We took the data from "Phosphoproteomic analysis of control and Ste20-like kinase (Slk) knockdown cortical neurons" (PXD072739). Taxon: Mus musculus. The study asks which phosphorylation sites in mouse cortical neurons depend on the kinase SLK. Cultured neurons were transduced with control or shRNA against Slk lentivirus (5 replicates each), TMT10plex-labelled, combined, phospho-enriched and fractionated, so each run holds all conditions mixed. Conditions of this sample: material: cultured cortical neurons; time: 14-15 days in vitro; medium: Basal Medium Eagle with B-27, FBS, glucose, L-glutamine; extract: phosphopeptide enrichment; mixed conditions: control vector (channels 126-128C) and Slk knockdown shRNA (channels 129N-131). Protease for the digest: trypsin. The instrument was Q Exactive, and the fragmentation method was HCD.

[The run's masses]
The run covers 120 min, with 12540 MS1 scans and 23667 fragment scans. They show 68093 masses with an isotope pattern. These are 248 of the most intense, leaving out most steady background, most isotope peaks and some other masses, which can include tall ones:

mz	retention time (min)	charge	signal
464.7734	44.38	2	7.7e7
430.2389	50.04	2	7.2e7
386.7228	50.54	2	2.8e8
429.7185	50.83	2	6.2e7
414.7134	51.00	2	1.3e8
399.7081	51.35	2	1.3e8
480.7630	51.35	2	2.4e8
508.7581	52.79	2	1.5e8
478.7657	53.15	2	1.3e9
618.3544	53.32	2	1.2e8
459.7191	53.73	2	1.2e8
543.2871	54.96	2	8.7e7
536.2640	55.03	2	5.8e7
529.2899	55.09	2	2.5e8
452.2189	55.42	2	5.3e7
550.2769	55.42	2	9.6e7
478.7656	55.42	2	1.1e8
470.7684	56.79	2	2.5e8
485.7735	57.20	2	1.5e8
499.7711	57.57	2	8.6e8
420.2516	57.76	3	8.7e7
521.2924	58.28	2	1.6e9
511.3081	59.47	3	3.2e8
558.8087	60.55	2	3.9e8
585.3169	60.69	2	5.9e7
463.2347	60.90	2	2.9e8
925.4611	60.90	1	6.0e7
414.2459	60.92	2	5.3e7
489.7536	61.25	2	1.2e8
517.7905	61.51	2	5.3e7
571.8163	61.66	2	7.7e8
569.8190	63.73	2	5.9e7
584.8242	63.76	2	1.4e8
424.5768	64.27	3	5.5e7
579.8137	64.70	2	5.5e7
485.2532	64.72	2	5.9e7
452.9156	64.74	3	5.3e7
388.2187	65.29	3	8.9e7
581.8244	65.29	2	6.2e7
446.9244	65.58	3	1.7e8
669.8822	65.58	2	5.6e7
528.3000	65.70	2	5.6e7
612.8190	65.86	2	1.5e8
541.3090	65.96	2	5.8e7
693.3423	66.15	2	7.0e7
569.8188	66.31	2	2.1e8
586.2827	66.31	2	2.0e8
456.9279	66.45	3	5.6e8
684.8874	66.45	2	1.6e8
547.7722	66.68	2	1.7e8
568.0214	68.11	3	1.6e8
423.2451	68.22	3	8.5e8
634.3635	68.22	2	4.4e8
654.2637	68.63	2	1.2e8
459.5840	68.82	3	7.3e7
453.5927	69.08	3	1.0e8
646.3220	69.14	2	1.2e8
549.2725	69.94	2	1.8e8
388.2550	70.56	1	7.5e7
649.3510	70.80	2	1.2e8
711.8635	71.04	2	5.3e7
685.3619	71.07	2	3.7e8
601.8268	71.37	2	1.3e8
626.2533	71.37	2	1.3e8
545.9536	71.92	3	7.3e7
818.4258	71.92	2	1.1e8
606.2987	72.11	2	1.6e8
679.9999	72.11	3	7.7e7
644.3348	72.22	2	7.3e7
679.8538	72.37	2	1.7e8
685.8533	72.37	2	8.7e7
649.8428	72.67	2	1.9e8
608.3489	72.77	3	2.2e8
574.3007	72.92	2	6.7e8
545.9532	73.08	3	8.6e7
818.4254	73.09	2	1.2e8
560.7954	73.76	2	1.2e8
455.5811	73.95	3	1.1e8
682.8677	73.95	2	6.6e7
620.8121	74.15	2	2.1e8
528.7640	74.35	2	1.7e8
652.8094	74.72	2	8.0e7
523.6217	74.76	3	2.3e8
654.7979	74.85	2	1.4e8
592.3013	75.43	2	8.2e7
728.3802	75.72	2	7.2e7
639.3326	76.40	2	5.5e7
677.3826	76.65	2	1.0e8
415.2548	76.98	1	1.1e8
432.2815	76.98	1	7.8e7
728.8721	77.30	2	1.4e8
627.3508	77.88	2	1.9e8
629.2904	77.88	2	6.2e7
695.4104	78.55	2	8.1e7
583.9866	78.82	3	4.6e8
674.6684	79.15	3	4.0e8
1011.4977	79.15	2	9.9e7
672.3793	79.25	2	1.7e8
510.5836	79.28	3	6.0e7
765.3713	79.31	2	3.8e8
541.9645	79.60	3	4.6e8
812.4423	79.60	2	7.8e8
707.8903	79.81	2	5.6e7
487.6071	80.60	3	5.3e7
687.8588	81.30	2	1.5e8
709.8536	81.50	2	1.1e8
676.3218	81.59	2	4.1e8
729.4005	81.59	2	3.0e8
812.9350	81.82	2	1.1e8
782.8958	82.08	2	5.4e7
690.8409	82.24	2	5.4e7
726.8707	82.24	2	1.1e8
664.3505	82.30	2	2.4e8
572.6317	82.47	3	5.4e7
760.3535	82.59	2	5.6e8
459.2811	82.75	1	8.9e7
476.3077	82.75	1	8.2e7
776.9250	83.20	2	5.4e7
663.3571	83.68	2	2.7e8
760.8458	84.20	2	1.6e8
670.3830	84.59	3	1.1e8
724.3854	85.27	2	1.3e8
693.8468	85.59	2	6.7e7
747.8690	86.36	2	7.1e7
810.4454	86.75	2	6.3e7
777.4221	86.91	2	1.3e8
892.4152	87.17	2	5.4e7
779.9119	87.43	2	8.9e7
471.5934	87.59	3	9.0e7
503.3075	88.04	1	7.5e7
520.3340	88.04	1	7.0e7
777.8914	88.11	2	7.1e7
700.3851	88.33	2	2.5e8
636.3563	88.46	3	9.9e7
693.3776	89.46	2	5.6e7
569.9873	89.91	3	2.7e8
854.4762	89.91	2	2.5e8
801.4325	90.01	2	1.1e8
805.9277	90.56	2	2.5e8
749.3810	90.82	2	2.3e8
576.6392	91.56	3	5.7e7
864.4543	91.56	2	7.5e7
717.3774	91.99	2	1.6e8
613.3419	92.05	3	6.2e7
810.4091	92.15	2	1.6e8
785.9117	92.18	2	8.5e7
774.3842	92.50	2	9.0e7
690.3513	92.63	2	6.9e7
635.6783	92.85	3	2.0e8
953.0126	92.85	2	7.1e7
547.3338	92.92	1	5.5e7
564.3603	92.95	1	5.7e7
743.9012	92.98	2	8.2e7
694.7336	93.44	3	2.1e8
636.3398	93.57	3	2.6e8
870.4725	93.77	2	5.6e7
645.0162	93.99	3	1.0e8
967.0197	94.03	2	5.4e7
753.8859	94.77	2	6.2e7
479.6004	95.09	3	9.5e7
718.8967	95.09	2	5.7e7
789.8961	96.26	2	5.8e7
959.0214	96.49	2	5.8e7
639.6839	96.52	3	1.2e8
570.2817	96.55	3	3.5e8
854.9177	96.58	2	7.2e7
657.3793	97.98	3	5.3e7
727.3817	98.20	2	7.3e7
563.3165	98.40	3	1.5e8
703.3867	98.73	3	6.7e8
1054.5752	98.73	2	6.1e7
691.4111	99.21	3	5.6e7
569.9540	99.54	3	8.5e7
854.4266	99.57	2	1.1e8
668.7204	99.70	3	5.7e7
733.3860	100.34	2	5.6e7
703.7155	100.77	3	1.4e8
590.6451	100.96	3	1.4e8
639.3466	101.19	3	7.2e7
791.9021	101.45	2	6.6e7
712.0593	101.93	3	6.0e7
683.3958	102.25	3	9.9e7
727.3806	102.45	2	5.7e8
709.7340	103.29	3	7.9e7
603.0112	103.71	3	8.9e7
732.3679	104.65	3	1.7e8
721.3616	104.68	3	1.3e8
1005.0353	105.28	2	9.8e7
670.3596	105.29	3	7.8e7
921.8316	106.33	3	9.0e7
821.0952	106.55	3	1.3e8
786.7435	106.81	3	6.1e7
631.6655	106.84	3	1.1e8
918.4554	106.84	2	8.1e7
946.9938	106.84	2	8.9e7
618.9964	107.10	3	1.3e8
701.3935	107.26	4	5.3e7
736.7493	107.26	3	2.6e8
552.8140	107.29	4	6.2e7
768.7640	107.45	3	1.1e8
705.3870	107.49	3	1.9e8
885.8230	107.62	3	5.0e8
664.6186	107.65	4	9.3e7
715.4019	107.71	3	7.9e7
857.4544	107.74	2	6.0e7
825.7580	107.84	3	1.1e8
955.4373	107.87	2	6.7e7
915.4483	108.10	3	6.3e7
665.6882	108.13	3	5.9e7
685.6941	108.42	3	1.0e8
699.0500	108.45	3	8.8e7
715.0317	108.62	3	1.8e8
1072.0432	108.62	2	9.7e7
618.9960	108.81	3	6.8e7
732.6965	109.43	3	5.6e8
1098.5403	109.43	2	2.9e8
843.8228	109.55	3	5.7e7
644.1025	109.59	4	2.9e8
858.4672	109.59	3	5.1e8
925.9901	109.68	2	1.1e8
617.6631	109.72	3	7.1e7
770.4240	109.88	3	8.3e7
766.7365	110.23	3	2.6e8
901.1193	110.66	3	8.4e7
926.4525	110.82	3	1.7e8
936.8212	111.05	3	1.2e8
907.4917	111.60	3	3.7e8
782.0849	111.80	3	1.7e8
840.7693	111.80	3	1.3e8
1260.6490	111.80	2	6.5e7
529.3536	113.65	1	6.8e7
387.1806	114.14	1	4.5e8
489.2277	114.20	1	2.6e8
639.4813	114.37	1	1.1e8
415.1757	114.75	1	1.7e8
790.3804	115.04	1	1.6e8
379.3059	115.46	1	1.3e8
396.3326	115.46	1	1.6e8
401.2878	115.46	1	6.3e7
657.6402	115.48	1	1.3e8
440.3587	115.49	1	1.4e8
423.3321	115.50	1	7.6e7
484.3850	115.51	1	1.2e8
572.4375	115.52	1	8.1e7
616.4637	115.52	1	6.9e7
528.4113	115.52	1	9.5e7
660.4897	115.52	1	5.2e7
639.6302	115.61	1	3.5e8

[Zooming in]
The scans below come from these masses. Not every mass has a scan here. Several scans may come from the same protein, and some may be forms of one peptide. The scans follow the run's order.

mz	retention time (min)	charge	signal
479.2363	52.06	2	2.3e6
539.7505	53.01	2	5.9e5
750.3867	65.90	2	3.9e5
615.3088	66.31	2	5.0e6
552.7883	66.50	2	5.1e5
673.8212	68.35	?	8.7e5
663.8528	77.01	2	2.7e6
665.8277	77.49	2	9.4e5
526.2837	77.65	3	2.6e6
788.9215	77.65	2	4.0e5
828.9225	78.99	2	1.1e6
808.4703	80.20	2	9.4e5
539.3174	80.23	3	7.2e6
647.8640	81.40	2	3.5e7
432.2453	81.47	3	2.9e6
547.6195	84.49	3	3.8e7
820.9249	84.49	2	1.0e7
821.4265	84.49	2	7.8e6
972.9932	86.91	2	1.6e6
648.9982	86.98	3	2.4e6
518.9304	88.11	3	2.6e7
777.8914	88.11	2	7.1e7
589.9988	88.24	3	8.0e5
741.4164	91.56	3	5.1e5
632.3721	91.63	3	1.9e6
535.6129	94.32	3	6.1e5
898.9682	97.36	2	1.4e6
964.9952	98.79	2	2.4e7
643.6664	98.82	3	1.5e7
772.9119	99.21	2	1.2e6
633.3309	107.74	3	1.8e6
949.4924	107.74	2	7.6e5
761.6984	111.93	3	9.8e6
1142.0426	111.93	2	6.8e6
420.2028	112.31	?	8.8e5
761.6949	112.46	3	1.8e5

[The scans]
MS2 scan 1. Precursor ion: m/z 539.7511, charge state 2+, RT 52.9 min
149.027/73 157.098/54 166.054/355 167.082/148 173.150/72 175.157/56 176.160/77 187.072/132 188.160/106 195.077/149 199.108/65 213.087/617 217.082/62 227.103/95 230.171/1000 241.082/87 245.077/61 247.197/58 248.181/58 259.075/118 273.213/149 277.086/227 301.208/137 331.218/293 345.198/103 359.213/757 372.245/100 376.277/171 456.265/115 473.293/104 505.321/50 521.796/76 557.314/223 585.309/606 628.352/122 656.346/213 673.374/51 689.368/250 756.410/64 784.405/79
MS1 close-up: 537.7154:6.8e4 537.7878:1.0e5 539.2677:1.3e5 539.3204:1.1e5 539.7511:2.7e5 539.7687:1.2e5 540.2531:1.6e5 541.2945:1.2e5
Best hit: (+229.16)-EPEAQEM(+15.99)
Certainty: secure
From: Septin-9 (Septin9, Q80UG5)
Fragment ions: y1 (166.054), tag ion (230.171), y2-H2O (277.086), a1 (331.218), b1 (359.213), b2 (456.265), a3 (557.314), b3 (585.309), a4 (628.352), b4 (656.346), a5 (756.410), b5 (784.405)

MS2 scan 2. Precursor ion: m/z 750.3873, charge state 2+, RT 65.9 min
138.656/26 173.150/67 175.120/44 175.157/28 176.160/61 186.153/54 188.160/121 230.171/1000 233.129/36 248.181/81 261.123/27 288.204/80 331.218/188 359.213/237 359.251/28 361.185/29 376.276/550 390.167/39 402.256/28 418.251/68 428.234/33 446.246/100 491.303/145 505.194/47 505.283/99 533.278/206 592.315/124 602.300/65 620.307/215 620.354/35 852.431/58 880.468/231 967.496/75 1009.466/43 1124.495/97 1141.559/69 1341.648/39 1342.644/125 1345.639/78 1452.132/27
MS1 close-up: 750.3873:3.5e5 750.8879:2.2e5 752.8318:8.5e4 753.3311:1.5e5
Best hit: (+229.16)-Q(+0.98)SSSPYEDK(+229.16)
Certainty: secure
From: Serine/arginine repetitive matrix protein 2 (Srrm2, Q8BTI8)
Fragment ions: tag ion (230.171), internal-PY-CO (233.129), internal-PY (261.123), a1 (331.218), b1 (359.213), y1-NH3 (359.251), y1 (376.276), internal-PYE (390.167), a2 (418.251), b2-H2O (428.234), b2 (446.246), y2 (491.303), internal-PYED (505.194), a3 (505.283), b3 (533.278), a4 (592.315), b4-H2O (602.300), b4 (620.307), y5 (880.468), y6 (967.496), b7 (1009.466), b8 (1124.495), y8 (1141.559)

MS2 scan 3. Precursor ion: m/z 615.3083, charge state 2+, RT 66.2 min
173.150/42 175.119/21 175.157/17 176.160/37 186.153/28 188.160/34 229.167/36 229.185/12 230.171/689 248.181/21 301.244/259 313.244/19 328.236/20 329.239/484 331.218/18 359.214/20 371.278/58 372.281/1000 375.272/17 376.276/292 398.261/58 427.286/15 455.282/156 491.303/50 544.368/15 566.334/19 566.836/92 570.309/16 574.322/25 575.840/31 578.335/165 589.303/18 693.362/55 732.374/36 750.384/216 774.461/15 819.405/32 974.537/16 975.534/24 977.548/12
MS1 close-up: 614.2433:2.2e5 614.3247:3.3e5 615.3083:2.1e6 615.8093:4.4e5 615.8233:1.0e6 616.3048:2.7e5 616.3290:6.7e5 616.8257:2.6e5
Best hit: (+229.16)-VC(+47.98)GDSDK(+229.16)
Certainty: probable
From: T-complex protein 1 subunit zeta (Cct6a, P80317)
Fragment ions: tag ion (230.171), a1 (301.244), b1 (329.239), y1 (376.276), y2 (491.303), y3 (578.335), y4 (693.362), y5-H2O (732.374), y5 (750.384)

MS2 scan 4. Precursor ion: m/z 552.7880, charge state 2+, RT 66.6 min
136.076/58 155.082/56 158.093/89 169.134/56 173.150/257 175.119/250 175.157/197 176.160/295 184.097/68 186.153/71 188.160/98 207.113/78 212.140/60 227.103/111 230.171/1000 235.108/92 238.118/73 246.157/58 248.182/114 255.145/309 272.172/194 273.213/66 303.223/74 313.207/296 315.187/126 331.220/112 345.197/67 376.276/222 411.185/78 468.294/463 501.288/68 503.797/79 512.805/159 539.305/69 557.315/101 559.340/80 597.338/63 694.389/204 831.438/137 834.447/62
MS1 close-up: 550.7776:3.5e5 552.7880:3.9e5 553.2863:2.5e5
Best hit: (+229.16)-T(+79.97)PEPVPR
Certainty: secure
From: Septin-9 (Septin9, Q80UG5)
Fragment ions: y1-NH3 (158.093), y1 (175.119), tag ion (230.171), y2-NH3 (255.145), y2 (272.172), b1 (411.185), y4 (468.294), p-H3PO4++ (503.797), b3-H3PO4 (539.305), y5 (597.338), y6 (694.389)

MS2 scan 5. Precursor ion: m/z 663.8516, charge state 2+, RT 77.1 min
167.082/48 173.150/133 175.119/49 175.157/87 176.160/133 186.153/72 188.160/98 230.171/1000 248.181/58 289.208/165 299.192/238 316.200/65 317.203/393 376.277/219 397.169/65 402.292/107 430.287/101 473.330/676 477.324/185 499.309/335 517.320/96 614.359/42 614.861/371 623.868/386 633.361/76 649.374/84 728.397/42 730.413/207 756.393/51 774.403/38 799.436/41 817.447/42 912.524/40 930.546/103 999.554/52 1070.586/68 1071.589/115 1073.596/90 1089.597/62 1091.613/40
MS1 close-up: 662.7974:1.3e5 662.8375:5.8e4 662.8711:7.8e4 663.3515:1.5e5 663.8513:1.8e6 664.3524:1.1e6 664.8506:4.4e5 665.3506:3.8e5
Best hit: (+229.16)-SIS(+79.97)PC(+57.02)PK(+229.16)
Certainty: probable
From: Serine/arginine repetitive matrix protein 2 (Srrm2, Q8BTI8)
Fragment ions: tag ion (230.171), a1 (289.208), b1 (317.203), y1 (376.277), a2 (402.292), b2 (430.287), y2 (473.330), b3-H3PO4 (499.309), p-H3PO4++ (614.861), y3 (633.361), y4 (730.413), b5-H3PO4 (756.393), y5-H3PO4 (799.436), y6-H3PO4 (912.524)

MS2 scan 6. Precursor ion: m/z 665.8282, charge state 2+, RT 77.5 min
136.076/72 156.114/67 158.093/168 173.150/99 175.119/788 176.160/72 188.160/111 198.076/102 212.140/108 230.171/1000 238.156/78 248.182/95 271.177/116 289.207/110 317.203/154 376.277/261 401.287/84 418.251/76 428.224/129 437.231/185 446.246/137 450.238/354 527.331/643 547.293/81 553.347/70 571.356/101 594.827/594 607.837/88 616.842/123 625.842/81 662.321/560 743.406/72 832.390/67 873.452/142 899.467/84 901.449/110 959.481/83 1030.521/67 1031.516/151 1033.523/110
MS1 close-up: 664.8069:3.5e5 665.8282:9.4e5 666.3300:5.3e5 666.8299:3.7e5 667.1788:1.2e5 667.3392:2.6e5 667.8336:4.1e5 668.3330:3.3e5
Best hit: (+229.16)-SETDTS(+79.97)LIR
Certainty: favoured
Also possible: (+229.16)-SETDT(+79.97)SLIR [outside chance]
These differ only in where the modification sits.
From: T-complex protein 1 subunit zeta (Cct6a, P80317)
Fragment ions (top candidate): y1-NH3 (158.093), y1 (175.119), tag ion (230.171), y2-NH3 (271.177), a1 (289.207), b1 (317.203), y3 (401.287), a2 (418.251), b2 (446.246), b3 (547.293), y5-H3PO4 (571.356), p-H3PO4++ (616.842), b4 (662.321), b6-H3PO4 (832.390)

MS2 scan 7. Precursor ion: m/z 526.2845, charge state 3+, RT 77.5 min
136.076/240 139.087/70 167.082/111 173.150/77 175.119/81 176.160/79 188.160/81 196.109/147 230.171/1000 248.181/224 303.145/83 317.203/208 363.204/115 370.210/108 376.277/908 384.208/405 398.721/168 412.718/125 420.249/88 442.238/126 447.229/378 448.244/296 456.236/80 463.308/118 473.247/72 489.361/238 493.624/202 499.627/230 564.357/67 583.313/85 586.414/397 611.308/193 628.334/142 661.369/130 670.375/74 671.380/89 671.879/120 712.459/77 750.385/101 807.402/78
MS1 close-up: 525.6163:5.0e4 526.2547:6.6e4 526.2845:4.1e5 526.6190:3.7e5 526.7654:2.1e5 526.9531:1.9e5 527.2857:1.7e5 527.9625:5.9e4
Best hit: (+229.16)-SMYRGS(+79.97)PIK(+229.16)
Certainty: secure
From: Isoform 5 of Nesprin-1 (Syne1, Q6ZWR6-5) (or a close relative)
Fragment ions: immonium Y (136.076), tag ion (230.171), b1 (317.203), y1 (376.277), b4++ (384.208), b5++ (412.718), a2 (420.249), b6-H3PO4++ (447.229), b2 (448.244), y2 (489.361), p-H3PO4+++ (493.624), a3 (583.313), y3 (586.414), b3 (611.308), y5-H3PO4 (712.459), b4-NH3 (750.385), b5-NH3 (807.402)

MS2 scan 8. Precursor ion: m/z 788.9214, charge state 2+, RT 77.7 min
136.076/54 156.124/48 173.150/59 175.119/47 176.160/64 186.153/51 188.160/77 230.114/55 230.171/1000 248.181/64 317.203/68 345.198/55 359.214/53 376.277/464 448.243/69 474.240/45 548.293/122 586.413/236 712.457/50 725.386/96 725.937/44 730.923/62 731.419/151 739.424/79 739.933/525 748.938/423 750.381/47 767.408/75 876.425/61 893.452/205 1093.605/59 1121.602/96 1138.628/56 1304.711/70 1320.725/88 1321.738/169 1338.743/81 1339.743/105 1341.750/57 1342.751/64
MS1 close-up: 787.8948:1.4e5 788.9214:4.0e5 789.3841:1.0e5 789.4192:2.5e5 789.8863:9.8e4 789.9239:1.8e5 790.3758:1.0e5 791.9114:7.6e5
The same neutral mass as scan 7, in a different charge state and at about the same time. Recurring here: scan 7's b1, b2, y1 and y3.
Best hit: (+229.16)-SMYRGS(+79.97)PIK(+229.16)
Certainty: secure
From: Isoform 5 of Nesprin-1 (Syne1, Q6ZWR6-5) (or a close relative)
Fragment ions: immonium Y (136.076), tag ion (230.171), b1 (317.203), y1 (376.277), b2 (448.243), y3 (586.413), y5-H3PO4 (712.457), p-H3PO4++ (739.933), b4-NH3 (750.381), b4 (767.408), b6-H3PO4 (893.452)

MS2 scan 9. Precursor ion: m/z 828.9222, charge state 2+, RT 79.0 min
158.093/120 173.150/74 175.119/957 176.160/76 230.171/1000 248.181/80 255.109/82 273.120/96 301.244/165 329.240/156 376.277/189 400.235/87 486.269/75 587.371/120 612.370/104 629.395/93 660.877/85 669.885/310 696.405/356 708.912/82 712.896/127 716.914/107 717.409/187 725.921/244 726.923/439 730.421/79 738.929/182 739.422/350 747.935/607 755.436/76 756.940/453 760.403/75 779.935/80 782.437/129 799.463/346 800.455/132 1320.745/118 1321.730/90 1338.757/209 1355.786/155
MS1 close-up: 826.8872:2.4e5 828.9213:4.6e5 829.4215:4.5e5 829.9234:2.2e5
Best hit: (+229.16)-VSGRTS(+79.97)PLM(+15.99)LDR
Certainty: favoured
Also possible: (+229.16)-VSGRT(+79.97)SPLM(+15.99)LDR [outside chance]
These differ only in where the modification sits.
From: Serine/arginine repetitive matrix protein 2 (Srrm2, Q8BTI8)
Fragment ions (top candidate): y1-NH3 (158.093), y1 (175.119), tag ion (230.171), y2-NH3 (273.120), a1 (301.244), b1 (329.240), b6-H3PO4++ (400.235), y4-CH4SO (486.269), b4-NH3 (612.370), b4 (629.395), y6-CH4SO (696.405), y6 (760.403), p-H3PO4++ (779.935), b6-H3PO4 (799.463)

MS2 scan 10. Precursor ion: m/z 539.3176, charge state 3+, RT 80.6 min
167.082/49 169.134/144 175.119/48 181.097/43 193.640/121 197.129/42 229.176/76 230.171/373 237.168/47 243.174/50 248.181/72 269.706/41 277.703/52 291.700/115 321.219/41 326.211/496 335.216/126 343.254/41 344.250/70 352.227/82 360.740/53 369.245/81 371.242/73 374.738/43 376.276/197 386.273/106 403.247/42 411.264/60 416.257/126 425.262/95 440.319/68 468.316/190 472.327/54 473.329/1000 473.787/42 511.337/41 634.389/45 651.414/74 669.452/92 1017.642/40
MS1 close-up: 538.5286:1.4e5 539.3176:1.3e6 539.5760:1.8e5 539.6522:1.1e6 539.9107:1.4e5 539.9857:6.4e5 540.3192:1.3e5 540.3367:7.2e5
Best hit: (+229.16)-RVPS(+79.97)PTPVPK(+229.16)
Certainty: probable
From: Serine/arginine repetitive matrix protein 2 (Srrm2, Q8BTI8)
Fragment ions: internal-VP-CO (169.134), b1++ (193.640), internal-VP (197.129), tag ion (230.171), y2++ (237.168), b2++ (243.174), b3++ (291.700), b4-H3PO4++ (326.211), b5-H3PO4++ (374.738), y1 (376.276), b1 (386.273), b6-H3PO4++ (425.262), b2-NH3 (468.316), y2 (473.329), b7-H3PO4++ (473.787), b4-H3PO4 (651.414), y4 (669.452)

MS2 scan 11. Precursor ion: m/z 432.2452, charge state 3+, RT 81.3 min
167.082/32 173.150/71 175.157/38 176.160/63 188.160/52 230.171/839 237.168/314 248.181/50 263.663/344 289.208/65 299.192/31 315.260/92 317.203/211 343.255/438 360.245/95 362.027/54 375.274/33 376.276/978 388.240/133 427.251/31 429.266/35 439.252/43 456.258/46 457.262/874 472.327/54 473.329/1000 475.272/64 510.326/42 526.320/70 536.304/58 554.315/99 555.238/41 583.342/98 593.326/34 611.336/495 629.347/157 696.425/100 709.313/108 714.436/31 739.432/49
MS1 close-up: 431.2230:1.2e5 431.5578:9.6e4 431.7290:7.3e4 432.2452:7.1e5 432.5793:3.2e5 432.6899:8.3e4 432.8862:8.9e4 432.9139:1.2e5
Best hit: (+229.16)-SAS(+79.97)PGLPK(+229.16)
Certainty: secure
From: Protein SET (Set, Q9EQU5)
Fragment ions: tag ion (230.171), y2++ (237.168), a1 (289.208), b1 (317.203), a2 (360.245), y1 (376.276), b2 (388.240), b3-H3PO4 (457.262), y2 (473.329), b4-H3PO4 (554.315), b3 (555.238), b5-H3PO4 (611.336), b5 (709.313)

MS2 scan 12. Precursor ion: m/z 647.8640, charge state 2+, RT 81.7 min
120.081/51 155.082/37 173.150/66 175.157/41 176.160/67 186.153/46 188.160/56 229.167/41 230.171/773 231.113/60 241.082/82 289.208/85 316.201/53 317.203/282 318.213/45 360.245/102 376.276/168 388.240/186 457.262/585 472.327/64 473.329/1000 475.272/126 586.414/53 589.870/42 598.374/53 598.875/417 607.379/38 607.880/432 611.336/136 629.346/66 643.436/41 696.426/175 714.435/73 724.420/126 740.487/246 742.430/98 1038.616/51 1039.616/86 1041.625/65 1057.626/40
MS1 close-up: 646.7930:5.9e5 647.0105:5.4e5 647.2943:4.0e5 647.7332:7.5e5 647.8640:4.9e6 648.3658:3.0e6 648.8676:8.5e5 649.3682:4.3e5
Same neutral mass as scan 11, at another charge and at about the same time. Shared peaks include that scan's b1, b2, y1 and y2.
Best hit: (+229.16)-SAS(+79.97)PGLPK(+229.16)
Certainty: secure
From: Protein SET (Set, Q9EQU5)
Fragment ions: internal-PG (155.082), tag ion (230.171), a1 (289.208), b1 (317.203), a2 (360.245), y1 (376.276), b2 (388.240), b3-H3PO4 (457.262), y2 (473.329), y3 (586.414), p-H3PO4++ (598.875), b5-H3PO4 (611.336), y4 (643.436), b6-H3PO4 (724.420), y5 (740.487)

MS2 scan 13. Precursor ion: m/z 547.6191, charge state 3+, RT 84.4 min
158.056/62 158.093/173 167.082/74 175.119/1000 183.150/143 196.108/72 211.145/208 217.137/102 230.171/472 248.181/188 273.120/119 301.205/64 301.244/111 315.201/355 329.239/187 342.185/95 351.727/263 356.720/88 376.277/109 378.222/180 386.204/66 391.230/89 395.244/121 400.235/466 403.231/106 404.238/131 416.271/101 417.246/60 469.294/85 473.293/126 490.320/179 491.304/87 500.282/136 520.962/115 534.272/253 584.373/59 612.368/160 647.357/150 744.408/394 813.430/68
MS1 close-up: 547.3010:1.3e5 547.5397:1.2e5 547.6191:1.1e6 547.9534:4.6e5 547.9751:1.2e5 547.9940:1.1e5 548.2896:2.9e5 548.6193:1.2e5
Best hit: (+229.16)-VSGRTS(+79.97)PLMLDR
Certainty: favoured
Also possible: (+229.16)-VSGRT(+79.97)SPLMLDR [outside chance]
These differ only in where the modification sits.
From: Serine/arginine repetitive matrix protein 2 (Srrm2, Q8BTI8)
Fragment ions (top candidate): y1-NH3 (158.093), y1 (175.119), internal-PL-CO (183.150), internal-PL (211.145), tag ion (230.171), y2-NH3 (273.120), a1 (301.244), b4++ (315.201), b1 (329.239), internal-PLM (342.185), b5-H2O++ (356.720), y3-NH3 (386.204), b6-H3PO4++ (400.235), y3 (403.231), b2 (416.271), b3 (473.293), y4 (534.272), b4-NH3 (612.368), y5 (647.357), y6 (744.408), y7-H3PO4 (813.430)

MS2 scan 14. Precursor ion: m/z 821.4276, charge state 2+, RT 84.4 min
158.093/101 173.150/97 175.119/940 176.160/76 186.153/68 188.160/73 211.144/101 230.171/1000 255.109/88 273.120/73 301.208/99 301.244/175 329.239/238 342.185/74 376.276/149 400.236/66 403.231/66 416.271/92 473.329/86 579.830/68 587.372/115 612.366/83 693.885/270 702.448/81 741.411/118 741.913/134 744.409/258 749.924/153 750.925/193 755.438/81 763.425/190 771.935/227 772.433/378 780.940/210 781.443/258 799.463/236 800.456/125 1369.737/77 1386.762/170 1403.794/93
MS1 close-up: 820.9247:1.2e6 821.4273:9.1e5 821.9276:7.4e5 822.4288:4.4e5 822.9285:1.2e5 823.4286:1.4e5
Best hit: (+229.16)-VSGRTS(+79.97)PLMLDR with an M+1 precursor
Certainty: favoured
From: Serine/arginine repetitive matrix protein 2 (Srrm2, Q8BTI8), if the peptide is right
Fragment ions: y1-NH3 (158.093), y1 (175.119), tag ion (230.171), y2-NH3 (273.120), a1 (301.244), b1 (329.239), internal-PLM (342.185), b6-H3PO4++ (400.236), y3 (403.231), b2 (416.271), b4-NH3 (612.366), y6 (744.409), p-H3PO4++ (771.935), p-H3PO4++ isotope (772.433), b6-H3PO4 (799.463)

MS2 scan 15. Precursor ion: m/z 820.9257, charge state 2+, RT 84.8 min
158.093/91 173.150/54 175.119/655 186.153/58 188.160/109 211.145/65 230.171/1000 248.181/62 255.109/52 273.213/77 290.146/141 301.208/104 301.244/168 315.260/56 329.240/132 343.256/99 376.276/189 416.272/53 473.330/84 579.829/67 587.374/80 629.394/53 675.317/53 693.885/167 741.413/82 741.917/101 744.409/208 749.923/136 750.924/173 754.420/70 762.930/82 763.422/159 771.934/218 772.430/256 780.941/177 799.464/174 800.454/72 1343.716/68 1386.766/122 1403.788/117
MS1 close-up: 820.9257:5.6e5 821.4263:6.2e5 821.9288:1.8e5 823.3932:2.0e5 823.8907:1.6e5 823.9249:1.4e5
Best hit: (+229.16)-VSGRTS(+79.97)PLMLDR
Certainty: probable
Also possible: (+229.16)-VSGRT(+79.97)SPLMLDR [outside chance]
These differ only in where the modification sits.
From: Serine/arginine repetitive matrix protein 2 (Srrm2, Q8BTI8)
Fragment ions (top candidate): y1-NH3 (158.093), y1 (175.119), tag ion (230.171), y2 (290.146), a1 (301.244), b1 (329.240), b2 (416.272), b4 (629.394), y6 (744.409), p-H3PO4++ (771.934), p-H3PO4++ isotope (772.430), b6-H3PO4 (799.464)

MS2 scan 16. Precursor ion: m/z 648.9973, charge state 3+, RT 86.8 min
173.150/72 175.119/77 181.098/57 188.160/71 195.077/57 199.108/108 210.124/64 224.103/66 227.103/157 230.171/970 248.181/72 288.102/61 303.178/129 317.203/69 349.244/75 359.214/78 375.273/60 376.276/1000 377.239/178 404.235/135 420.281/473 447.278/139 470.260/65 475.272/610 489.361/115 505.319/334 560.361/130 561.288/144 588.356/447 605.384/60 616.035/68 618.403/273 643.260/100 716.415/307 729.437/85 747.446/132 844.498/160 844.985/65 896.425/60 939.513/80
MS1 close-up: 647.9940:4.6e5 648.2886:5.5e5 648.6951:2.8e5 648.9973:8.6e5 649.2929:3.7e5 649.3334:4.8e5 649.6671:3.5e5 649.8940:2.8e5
Best hit: (+229.16)-SSAIQM(+15.99)GT(+79.97)PELEK(+229.16)
Certainty: secure
From: A-kinase anchor protein 5 (Akap5, D3YVF0)
Fragment ions: internal-PE-CO (199.108), internal-PE (227.103), tag ion (230.171), b1 (317.203), y1 (376.276), b2 (404.235), a3 (447.278), b3 (475.272), y2 (505.319), a4 (560.361), b4 (588.356), y3 (618.403), b5 (716.415), y4-H2O (729.437), y4 (747.446), y5 (844.498)

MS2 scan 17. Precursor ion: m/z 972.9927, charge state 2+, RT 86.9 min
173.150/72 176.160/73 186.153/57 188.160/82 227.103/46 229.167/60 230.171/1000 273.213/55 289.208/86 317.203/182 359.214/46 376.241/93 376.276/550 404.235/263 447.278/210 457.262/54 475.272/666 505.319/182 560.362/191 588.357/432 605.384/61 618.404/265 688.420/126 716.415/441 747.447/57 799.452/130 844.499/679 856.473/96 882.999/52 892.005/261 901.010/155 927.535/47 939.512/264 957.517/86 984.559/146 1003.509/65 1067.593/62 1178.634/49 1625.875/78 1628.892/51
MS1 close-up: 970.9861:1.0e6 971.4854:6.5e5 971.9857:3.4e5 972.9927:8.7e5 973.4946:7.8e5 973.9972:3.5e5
The same neutral mass as scan 16, at another charge and at about the same time. Recurring here: that scan's b3, b4, b5, y1, y2, y3, y4 and y5.
Best hit: (+229.16)-SSAIQM(+15.99)GT(+79.97)PELEK(+229.16)
Certainty: secure
From: A-kinase anchor protein 5 (Akap5, D3YVF0)
Fragment ions: internal-PE (227.103), tag ion (230.171), a1 (289.208), b1 (317.203), a2 (376.241), y1 (376.276), b2 (404.235), a3 (447.278), b3-H2O (457.262), b3 (475.272), y2 (505.319), a4 (560.362), b4 (588.357), y3 (618.404), a5 (688.420), b5 (716.415), y4 (747.447), b6-CH4SO (799.452), y5 (844.499), b7-CH4SO (856.473), y6-H3PO4 (927.535), y7-H3PO4 (984.559), b8-H3PO4 (1003.509)

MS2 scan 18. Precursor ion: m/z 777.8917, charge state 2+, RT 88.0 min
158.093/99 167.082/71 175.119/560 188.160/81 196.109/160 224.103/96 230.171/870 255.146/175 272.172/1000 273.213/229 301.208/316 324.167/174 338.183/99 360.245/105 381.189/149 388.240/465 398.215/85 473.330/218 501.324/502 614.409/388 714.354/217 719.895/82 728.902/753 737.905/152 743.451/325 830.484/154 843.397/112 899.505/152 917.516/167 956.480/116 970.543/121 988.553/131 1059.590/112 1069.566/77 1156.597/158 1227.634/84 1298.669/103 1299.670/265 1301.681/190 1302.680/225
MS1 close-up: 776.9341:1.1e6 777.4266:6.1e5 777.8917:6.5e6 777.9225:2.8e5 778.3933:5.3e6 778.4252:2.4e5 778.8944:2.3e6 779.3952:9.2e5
Best hit: (+229.16)-ASLLESSAAGS(+79.97)PR
Certainty: secure
From: A-kinase anchor protein 5 (Akap5, D3YVF0)
Fragment ions: y1-NH3 (158.093), y1 (175.119), tag ion (230.171), y2-NH3 (255.146), y2 (272.172), a1 (273.213), b1 (301.208), a2 (360.245), b2 (388.240), y4-H3PO4 (398.215), a3 (473.330), b3 (501.324), b4 (614.409), y8-H3PO4 (714.354), p-H3PO4++ (728.902), b5 (743.451), b6 (830.484), y9-H3PO4 (843.397), b7-H2O (899.505), b7 (917.516), y10-H3PO4 (956.480), b8-H2O (970.543), b8 (988.553), b9 (1059.590), y11-H3PO4 (1069.566), y12-H3PO4 (1156.597)

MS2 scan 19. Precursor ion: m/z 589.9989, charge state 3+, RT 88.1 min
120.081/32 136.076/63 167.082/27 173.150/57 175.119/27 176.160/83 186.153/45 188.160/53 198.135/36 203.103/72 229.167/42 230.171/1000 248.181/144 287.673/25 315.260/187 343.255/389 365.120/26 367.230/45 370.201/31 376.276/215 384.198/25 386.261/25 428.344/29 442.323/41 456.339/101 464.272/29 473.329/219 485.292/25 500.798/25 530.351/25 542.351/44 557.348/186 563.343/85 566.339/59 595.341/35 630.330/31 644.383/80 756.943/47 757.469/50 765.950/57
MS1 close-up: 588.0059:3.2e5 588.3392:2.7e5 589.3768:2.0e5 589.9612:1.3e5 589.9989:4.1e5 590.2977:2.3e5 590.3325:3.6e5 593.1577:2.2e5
Best hit: (+229.16)-LVDSLSQRS(+79.97)PK(+229.16)
Certainty: probable
Also possible: (+229.16)-LVDSLS(+79.97)QRSPK(+229.16) [outside chance]
These differ only in where the modification sits.
From: Septin-9 (Septin9, Q80UG5)
Fragment ions (top candidate): tag ion (230.171), a1 (315.260), b1 (343.255), y1 (376.276), b2 (442.323), y2 (473.329), y3-H3PO4 (542.351), b3 (557.348), b4 (644.383), b5 (757.469)

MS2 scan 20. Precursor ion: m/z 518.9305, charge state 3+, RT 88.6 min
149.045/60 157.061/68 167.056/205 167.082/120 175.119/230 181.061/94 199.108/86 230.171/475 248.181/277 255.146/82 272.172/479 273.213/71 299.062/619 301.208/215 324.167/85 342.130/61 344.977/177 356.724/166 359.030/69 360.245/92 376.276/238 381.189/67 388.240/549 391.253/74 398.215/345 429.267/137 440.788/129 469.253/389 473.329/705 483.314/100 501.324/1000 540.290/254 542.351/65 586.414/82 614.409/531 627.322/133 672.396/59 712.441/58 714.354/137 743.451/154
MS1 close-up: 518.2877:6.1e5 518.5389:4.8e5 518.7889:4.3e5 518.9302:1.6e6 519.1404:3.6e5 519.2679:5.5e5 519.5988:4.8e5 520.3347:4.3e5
Same neutral mass as scan 18, in a different charge state. Recurring here: that scan's b1, b2, b3, b4, b5, y1 and y2.
Best hit: (+229.16)-ASLLESSAAGS(+79.97)PR
Certainty: secure
From: A-kinase anchor protein 5 (Akap5, D3YVF0)
Fragment ions: y1 (175.119), tag ion (230.171), y2-NH3 (255.146), y2 (272.172), a1 (273.213), b1 (301.208), a2 (360.245), b2 (388.240), y4-H3PO4 (398.215), y5-H3PO4 (469.253), a3 (473.329), b3-H2O (483.314), b3 (501.324), y6-H3PO4 (540.290), a4 (586.414), b4 (614.409), y7-H3PO4 (627.322), y8-H3PO4 (714.354), b5 (743.451)

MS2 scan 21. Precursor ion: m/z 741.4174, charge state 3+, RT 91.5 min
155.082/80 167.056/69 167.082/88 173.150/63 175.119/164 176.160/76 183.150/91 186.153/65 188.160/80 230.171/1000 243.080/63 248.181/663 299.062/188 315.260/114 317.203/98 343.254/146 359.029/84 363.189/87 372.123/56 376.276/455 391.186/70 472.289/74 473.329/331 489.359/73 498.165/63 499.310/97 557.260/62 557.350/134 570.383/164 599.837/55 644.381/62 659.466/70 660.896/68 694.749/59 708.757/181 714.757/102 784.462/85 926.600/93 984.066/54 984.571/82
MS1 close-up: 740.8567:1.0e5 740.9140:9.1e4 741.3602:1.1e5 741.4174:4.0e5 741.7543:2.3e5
Against scan 19, this peptide measures about 454.26 Da heavier. The peaks in common include scan 19's b1, b3 and b4.
Best hit: (+229.16)-LVDSLS(+79.97)Q(+0.98)RSPK(+229.16)PSLR
Certainty: favoured
From: Septin-9 (Septin9, Q80UG5), if the peptide is right
Fragment ions: y1 (175.119), tag ion (230.171), a1 (315.260), b1 (343.254), y4 (472.289), b3 (557.350), b9-H3PO4++ (599.837), b4 (644.381), p-H3PO4+++ (708.757), y12-H3PO4++ (784.462), y6 (926.600)

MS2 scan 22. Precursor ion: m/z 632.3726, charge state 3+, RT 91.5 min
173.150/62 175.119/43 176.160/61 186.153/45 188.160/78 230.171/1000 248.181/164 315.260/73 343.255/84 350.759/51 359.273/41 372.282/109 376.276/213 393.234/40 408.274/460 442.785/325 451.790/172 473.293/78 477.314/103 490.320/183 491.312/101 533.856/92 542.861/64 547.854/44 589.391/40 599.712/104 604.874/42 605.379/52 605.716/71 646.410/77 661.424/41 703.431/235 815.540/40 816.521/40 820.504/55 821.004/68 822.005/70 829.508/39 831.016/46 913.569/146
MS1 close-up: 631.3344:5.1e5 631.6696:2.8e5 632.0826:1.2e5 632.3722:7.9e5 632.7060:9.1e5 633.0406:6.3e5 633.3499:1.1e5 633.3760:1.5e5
Best hit: (+229.16)-IK(+229.16)DS(+79.97)PLGGVNK(+229.16)
Certainty: secure
From: Speckle targeted PIP5K1A-regulated poly(A) polymerase (Tut1, Q8R3F9)
Fragment ions: tag ion (230.171), a1 (315.260), b1 (343.255), b2++ (350.759), y1 (376.276), b3++ (408.274), b4-H3PO4++ (442.785), y2-NH3 (473.293), y2 (490.320), b5-H3PO4++ (491.312), b6-H3PO4++ (547.854), y3 (589.391), p-H3PO4+++ (599.712), b8-H3PO4++ (604.874), b8-H3PO4++ isotope (605.379), y4 (646.410), y5 (703.431), b3 (815.540), y6 (816.521), y7 (913.569)

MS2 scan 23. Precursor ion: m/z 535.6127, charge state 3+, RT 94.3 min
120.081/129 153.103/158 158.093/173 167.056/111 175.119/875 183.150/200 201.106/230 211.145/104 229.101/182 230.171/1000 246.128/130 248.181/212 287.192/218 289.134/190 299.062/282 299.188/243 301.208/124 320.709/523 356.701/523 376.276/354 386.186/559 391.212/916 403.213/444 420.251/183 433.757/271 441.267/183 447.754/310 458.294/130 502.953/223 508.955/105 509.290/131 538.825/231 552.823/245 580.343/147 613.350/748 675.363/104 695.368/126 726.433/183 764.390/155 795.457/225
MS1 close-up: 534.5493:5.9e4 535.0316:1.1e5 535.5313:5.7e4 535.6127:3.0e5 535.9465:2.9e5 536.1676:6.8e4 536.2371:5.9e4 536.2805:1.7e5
Best hit: (+229.16)-GPGRDS(+79.97)LPLPMR
Certainty: secure
From: G-protein-signaling modulator 1 (Gpsm1, Q6IR34)
Fragment ions: y1-NH3 (158.093), y1 (175.119), internal-LP-CO (183.150), internal-PM-CO (201.106), internal-LP (211.145), internal-PM (229.101), tag ion (230.171), b1 (287.192), y2-NH3 (289.134), b4++ (299.188), b5++ (356.701), y3-NH3 (386.186), b6-H3PO4++ (391.212), y3 (403.213), b3 (441.267), b7-H3PO4++ (447.754), p-H3PO4+++ (502.953), b9-H3PO4++ (552.823), b4-NH3 (580.343), y5 (613.350), b5-NH3 (695.368), y6 (726.433), y7-H3PO4 (795.457)

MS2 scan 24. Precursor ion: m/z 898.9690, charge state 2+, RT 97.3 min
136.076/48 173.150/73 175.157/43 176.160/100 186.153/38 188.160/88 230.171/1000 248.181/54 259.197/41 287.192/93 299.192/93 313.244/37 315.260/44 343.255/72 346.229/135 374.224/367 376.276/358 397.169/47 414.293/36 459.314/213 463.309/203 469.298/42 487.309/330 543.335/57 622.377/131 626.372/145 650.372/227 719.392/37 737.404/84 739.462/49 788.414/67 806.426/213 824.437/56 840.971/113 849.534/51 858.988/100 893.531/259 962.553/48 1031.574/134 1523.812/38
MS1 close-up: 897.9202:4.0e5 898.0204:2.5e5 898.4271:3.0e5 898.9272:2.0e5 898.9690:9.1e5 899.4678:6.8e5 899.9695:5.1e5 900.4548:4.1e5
Best hit: (+229.16)-GSIYSS(+79.97)PGLYSK(+229.16)
Certainty: secure
From: Fermitin family homolog 2 (Fermt2, Q8CIB5)
Fragment ions: immonium Y (136.076), tag ion (230.171), a1 (259.197), b1 (287.192), a2 (346.229), b2 (374.224), y1 (376.276), a3 (459.314), y2 (463.309), b3-H2O (469.298), b3 (487.309), a4 (622.377), y3 (626.372), b4 (650.372), b5-H2O (719.392), b5 (737.404), y4 (739.462), b6-H3PO4 (806.426), y6 (893.531), y7-H3PO4 (962.553)

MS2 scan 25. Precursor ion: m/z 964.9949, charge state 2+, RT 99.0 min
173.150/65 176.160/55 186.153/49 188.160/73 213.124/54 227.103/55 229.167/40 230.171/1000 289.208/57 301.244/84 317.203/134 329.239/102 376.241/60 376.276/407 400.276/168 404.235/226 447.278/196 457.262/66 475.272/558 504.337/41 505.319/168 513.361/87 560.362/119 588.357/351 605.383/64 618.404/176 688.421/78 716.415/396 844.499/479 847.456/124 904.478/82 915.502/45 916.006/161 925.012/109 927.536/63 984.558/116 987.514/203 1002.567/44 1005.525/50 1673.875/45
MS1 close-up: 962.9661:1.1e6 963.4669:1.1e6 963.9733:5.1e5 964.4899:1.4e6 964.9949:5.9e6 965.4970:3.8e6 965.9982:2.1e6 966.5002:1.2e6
Compared with scan 16, this peptide measures about 15.99 Da lighter. Shared peaks include that scan's b2, b3, b4, b5, y1, y2, y3 and y5.
Best hit: (+229.16)-SSAIQMGT(+79.97)PELEK(+229.16)
Certainty: secure
From: A-kinase anchor protein 5 (Akap5, D3YVF0)
Fragment ions: internal-PE (227.103), tag ion (230.171), a1 (289.208), b1 (317.203), a2 (376.241), y1 (376.276), b2 (404.235), a3 (447.278), b3-H2O (457.262), b3 (475.272), y2 (505.319), a4 (560.362), b4 (588.357), y3 (618.404), a5 (688.421), b5 (716.415), y5 (844.499), b6 (847.456), b7 (904.478), p-H3PO4++ (916.006), y6-H3PO4 (927.536), y7-H3PO4 (984.558), b8-H3PO4 (987.514)

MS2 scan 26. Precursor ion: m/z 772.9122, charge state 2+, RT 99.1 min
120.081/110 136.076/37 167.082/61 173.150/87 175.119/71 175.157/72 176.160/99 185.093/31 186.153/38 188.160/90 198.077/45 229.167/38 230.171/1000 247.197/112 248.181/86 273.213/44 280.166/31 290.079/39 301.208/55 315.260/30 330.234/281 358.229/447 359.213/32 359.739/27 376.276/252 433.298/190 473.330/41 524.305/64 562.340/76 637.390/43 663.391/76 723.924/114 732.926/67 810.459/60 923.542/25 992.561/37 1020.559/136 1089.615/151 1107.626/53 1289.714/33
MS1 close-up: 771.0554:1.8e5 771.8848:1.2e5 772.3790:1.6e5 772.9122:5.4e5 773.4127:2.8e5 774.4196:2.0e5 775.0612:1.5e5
Best hit: (+229.16)-QPS(+79.97)LFTEGK(+229.16)
Certainty: secure
From: Exosome complex component 10 (Exosc10, P56960)
Fragment ions: immonium F (120.081), tag ion (230.171), a1 (330.234), b1 (358.229), y1 (376.276), y2 (433.298), b3-H3PO4 (524.305), y3 (562.340), b4-H3PO4 (637.390), y4 (663.391), p-H3PO4++ (723.924), y5 (810.459), y6 (923.542), y7-H3PO4 (992.561), y8-H3PO4 (1089.615)

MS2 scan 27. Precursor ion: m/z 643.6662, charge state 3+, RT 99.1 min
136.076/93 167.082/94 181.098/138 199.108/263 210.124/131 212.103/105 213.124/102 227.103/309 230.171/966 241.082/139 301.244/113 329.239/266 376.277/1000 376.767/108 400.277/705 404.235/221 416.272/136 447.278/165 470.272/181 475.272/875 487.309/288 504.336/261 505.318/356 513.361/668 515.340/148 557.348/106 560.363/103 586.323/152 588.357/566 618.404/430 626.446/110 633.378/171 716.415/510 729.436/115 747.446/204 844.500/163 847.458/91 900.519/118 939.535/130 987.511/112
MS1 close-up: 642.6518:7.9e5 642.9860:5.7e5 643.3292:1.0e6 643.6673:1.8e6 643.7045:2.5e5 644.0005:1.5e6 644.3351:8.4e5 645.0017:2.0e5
Same neutral mass as scan 25, in a different charge state and at about the same time. Recurring here: that scan's b3, b4, b5, b6, y1, y2, y3 and y5.
Best hit: (+229.16)-SSAIQMGT(+79.97)PELEK(+229.16)
Certainty: secure
From: A-kinase anchor protein 5 (Akap5, D3YVF0)
Fragment ions: internal-PE-CO (199.108), internal-PE (227.103), tag ion (230.171), y1 (376.277), b2 (404.235), a3 (447.278), b3 (475.272), y2-H2O (487.309), y2 (505.318), a4 (560.363), b4 (588.357), y3 (618.404), b5 (716.415), y4-H2O (729.436), y4 (747.446), y5 (844.500), b6 (847.458), b8-H3PO4 (987.511)

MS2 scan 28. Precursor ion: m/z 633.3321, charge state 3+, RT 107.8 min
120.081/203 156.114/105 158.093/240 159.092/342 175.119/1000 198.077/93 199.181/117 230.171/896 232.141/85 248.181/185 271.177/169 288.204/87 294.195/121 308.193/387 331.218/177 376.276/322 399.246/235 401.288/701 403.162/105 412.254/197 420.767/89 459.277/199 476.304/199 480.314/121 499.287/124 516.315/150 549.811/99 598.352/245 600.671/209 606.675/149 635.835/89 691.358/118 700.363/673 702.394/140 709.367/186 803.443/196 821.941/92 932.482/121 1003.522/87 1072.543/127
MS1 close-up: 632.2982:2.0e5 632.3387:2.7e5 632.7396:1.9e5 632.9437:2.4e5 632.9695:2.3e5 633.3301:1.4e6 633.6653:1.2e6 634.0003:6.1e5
Best hit: (+229.16)-TQRLS(+79.97)AETWDLLR
Certainty: secure
From: G-protein-signaling modulator 1 (Gpsm1, Q6IR34)
Fragment ions: y1-NH3 (158.093), immonium W (159.092), y1 (175.119), tag ion (230.171), y2-NH3 (271.177), y2 (288.204), b3++ (308.193), b1 (331.218), b5-H3PO4++ (399.246), y3 (401.288), internal-TWD (403.162), b2 (459.277), y4-NH3 (499.287), y4 (516.315), b8-H3PO4++ (549.811), b3-NH3 (598.352), p-H3PO4+++ (600.671), b10-H3PO4++ (700.363), y5 (702.394), y6 (803.443), y7 (932.482), y8 (1003.522), y9-H3PO4 (1072.543)

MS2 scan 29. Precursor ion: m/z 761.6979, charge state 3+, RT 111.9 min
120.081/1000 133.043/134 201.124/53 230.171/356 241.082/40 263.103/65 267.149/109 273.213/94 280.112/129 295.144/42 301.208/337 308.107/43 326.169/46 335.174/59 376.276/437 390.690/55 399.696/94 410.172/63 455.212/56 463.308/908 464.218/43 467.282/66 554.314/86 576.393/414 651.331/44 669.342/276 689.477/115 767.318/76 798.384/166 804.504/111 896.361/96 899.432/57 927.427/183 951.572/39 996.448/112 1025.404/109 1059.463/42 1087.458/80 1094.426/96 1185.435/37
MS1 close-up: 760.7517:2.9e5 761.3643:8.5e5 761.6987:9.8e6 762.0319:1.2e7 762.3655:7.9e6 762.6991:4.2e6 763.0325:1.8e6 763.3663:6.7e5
Best hit: (+229.16)-APS(+79.97)SDEEC(+57.02)FFDLLSK(+229.16)
Certainty: favoured
Also possible: (+229.16)-APSS(+79.97)DEEC(+57.02)FFDLLSK(+229.16) [outside chance]
These differ only in where the modification sits.
From: G-protein-signaling modulator 1 (Gpsm1, Q6IR34)
Fragment ions (top candidate): immonium F (120.081), immonium C(cam) (133.043), internal-LS (201.124), tag ion (230.171), internal-FD (263.103), internal-FF-CO (267.149), a1 (273.213), internal-C(+57.02)F-CO (280.112), internal-FF (295.144), b1 (301.208), internal-C(+57.02)F (308.107), y1 (376.276), internal-FFD (410.172), y2 (463.308), b3-H3PO4 (467.282), b4-H3PO4 (554.314), y3 (576.393), b5-H3PO4 (669.342), y4 (689.477), b5 (767.318), b6-H3PO4 (798.384), y5 (804.504), b6 (896.361), b7-H3PO4 (927.427), y6 (951.572), b7 (1025.404), b8-H3PO4 (1087.458), b8 (1185.435)

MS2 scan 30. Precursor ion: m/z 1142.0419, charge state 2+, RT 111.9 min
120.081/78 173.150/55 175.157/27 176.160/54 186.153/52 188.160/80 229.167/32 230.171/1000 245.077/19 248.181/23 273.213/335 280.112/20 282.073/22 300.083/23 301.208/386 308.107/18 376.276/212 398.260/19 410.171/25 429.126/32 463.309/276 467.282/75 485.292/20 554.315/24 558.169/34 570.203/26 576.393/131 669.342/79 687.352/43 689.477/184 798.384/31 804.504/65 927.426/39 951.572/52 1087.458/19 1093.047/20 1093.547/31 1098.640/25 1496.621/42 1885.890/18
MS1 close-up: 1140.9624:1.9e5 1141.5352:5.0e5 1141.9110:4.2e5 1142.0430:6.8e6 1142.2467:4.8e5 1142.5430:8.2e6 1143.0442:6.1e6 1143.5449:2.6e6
Best hit: (+229.16)-APSS(+79.97)DEEC(+57.02)FFDLLSK(+229.16)
Certainty: probable
Also possible: (+229.16)-APS(+79.97)SDEEC(+57.02)FFDLLSK(+229.16) [outside chance]
These differ only in where the modification sits.
From: G-protein-signaling modulator 1 (Gpsm1, Q6IR34)
Fragment ions (top candidate): immonium F (120.081), tag ion (230.171), internal-DE (245.077), a1 (273.213), internal-C(+57.02)F-CO (280.112), b1 (301.208), internal-C(+57.02)F (308.107), y1 (376.276), b2 (398.260), internal-FFD (410.171), y2 (463.309), b3-H2O (467.282), b3 (485.292), b4-H3PO4 (554.315), internal-C(+57.02)FFD (570.203), y3 (576.393), b5-H3PO4 (669.342), y4 (689.477), b6-H3PO4 (798.384), y5 (804.504), b7-H3PO4 (927.426), y6 (951.572), b8-H3PO4 (1087.458), p-H3PO4++ (1093.047), p-H3PO4++ isotope (1093.547), y7 (1098.640), b11-H3PO4 (1496.621)

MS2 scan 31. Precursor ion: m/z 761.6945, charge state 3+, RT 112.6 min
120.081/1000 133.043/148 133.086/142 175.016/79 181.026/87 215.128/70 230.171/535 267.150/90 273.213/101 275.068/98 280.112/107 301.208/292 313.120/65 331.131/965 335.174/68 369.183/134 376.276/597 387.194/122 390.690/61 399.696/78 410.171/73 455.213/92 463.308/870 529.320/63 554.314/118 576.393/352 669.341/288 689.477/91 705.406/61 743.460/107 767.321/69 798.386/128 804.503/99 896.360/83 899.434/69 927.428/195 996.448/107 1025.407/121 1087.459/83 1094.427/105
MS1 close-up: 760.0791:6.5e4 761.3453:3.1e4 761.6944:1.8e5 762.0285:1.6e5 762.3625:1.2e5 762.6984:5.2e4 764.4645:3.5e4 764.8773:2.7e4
The same neutral mass as scan 30, at another charge. A modification may sit on another residue here, which would move the fragments between the two sites. Recurring here: that scan's b1, y1, y2, y3, y4 and y5.
Best hit: (+229.16)-APS(+79.97)SDEEC(+57.02)FFDLLSK(+229.16)
Certainty: uncertain
Also possible: (+229.16)-APSS(+79.97)DEEC(+57.02)FFDLLSK(+229.16) [uncertain]
These differ only in where the modification sits.
From: G-protein-signaling modulator 1 (Gpsm1, Q6IR34)
Fragment ions (top candidate): immonium F (120.081), immonium C(cam) (133.043), tag ion (230.171), a1 (273.213), b1 (301.208), y1 (376.276), internal-FFD (410.171), y2 (463.308), b4-H3PO4 (554.314), y3 (576.393), b5-H3PO4 (669.341), y4 (689.477), b5 (767.321), b6-H3PO4 (798.386), y5 (804.503), b6 (896.360), b7-H3PO4 (927.428), b7 (1025.407), b8-H3PO4 (1087.459)

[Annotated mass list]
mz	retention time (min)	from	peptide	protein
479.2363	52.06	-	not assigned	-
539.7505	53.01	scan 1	(+229.16)-EPEAQEM(+15.99)	Septin9
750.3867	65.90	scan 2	(+229.16)-Q(+0.98)SSSPYEDK(+229.16)	Srrm2
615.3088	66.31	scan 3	(+229.16)-VC(+47.98)GDSDK(+229.16)	Cct6a
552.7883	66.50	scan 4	(+229.16)-T(+79.97)PEPVPR	Septin9
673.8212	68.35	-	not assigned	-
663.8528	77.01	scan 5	(+229.16)-SIS(+79.97)PC(+57.02)PK(+229.16)	Srrm2
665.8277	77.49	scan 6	(+229.16)-SETDTS(+79.97)LIR (site uncertain)	Cct6a
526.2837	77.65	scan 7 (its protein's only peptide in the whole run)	(+229.16)-SMYRGS(+79.97)PIK(+229.16)	Syne1 (or a close relative) (rests on one peptide)
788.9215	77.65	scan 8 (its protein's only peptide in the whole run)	(+229.16)-SMYRGS(+79.97)PIK(+229.16)	Syne1 (or a close relative) (rests on one peptide)
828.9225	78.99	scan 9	(+229.16)-VSGRTS(+79.97)PLM(+15.99)LDR (site uncertain)	Srrm2
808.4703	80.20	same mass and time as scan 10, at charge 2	(+229.16)-RVPS(+79.97)PTPVPK(+229.16)	Srrm2
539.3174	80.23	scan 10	(+229.16)-RVPS(+79.97)PTPVPK(+229.16)	Srrm2
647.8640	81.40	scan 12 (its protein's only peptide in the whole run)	(+229.16)-SAS(+79.97)PGLPK(+229.16)	Set (rests on one peptide)
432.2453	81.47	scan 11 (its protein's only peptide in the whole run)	(+229.16)-SAS(+79.97)PGLPK(+229.16)	Set (rests on one peptide)
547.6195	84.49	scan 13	(+229.16)-VSGRTS(+79.97)PLMLDR (site uncertain)	Srrm2
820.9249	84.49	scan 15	(+229.16)-VSGRTS(+79.97)PLMLDR (site uncertain)	Srrm2
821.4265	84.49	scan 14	(+229.16)-VSGRTS(+79.97)PLMLDR with an M+1 precursor (uncertain)	Srrm2, if the peptide is right
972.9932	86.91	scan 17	(+229.16)-SSAIQM(+15.99)GT(+79.97)PELEK(+229.16)	Akap5
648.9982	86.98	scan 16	(+229.16)-SSAIQM(+15.99)GT(+79.97)PELEK(+229.16)	Akap5
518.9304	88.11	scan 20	(+229.16)-ASLLESSAAGS(+79.97)PR	Akap5
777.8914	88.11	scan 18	(+229.16)-ASLLESSAAGS(+79.97)PR	Akap5
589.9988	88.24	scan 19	(+229.16)-LVDSLSQRS(+79.97)PK(+229.16) (site uncertain)	Septin9
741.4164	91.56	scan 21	(+229.16)-LVDSLS(+79.97)Q(+0.98)RSPK(+229.16)PSLR (uncertain)	Septin9, if the peptide is right
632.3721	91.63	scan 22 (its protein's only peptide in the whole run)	(+229.16)-IK(+229.16)DS(+79.97)PLGGVNK(+229.16)	Tut1 (rests on one peptide)
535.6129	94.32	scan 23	(+229.16)-GPGRDS(+79.97)LPLPMR	Gpsm1
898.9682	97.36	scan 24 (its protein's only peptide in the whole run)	(+229.16)-GSIYSS(+79.97)PGLYSK(+229.16)	Fermt2 (rests on one peptide)
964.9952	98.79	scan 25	(+229.16)-SSAIQMGT(+79.97)PELEK(+229.16)	Akap5
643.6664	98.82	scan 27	(+229.16)-SSAIQMGT(+79.97)PELEK(+229.16)	Akap5
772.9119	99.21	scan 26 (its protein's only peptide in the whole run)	(+229.16)-QPS(+79.97)LFTEGK(+229.16)	Exosc10 (rests on one peptide)
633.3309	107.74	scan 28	(+229.16)-TQRLS(+79.97)AETWDLLR	Gpsm1
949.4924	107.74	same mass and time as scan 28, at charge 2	(+229.16)-TQRLS(+79.97)AETWDLLR	Gpsm1
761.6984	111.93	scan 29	(+229.16)-APS(+79.97)SDEEC(+57.02)FFDLLSK(+229.16) (site uncertain)	Gpsm1
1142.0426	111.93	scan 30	(+229.16)-APSS(+79.97)DEEC(+57.02)FFDLLSK(+229.16) (site uncertain)	Gpsm1
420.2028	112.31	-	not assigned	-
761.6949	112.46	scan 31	(+229.16)-APS(+79.97)SDEEC(+57.02)FFDLLSK(+229.16) (site uncertain)	Gpsm1

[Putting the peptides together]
- Scans 1, 4 and 19: 3 peptides of Septin-9 (Septin9, Q80UG5). These scans cover residues 77-87, 143-149 and 577-583 of its 583 residues. Scan 21 may belong here too.
- Scans 2, 5, 9, 10, 13 and 15: 4 peptides of Serine/arginine repetitive matrix protein 2 (Srrm2, Q8BTI8). These scans cover residues 330-338, 926-932, 2346-2357 and 2532-2541 of its 2703 residues. Scan 14 may belong here too.
- Scans 3 and 6: 2 peptides of T-complex protein 1 subunit zeta (Cct6a, P80317). These scans cover residues 200-208 and 281-287 of its 531 residues.
- Scans 16, 17, 18, 20, 25 and 27: 2 peptides of A-kinase anchor protein 5 (Akap5, D3YVF0). These scans cover residues 213-225 and 241-253 of its 745 residues.
- Scans 23, 28, 29, 30 and 31: 3 peptides of G-protein-signaling modulator 1 (Gpsm1, Q6IR34). These scans cover residues 406-418, 437-448 and 488-502 of its 673 residues.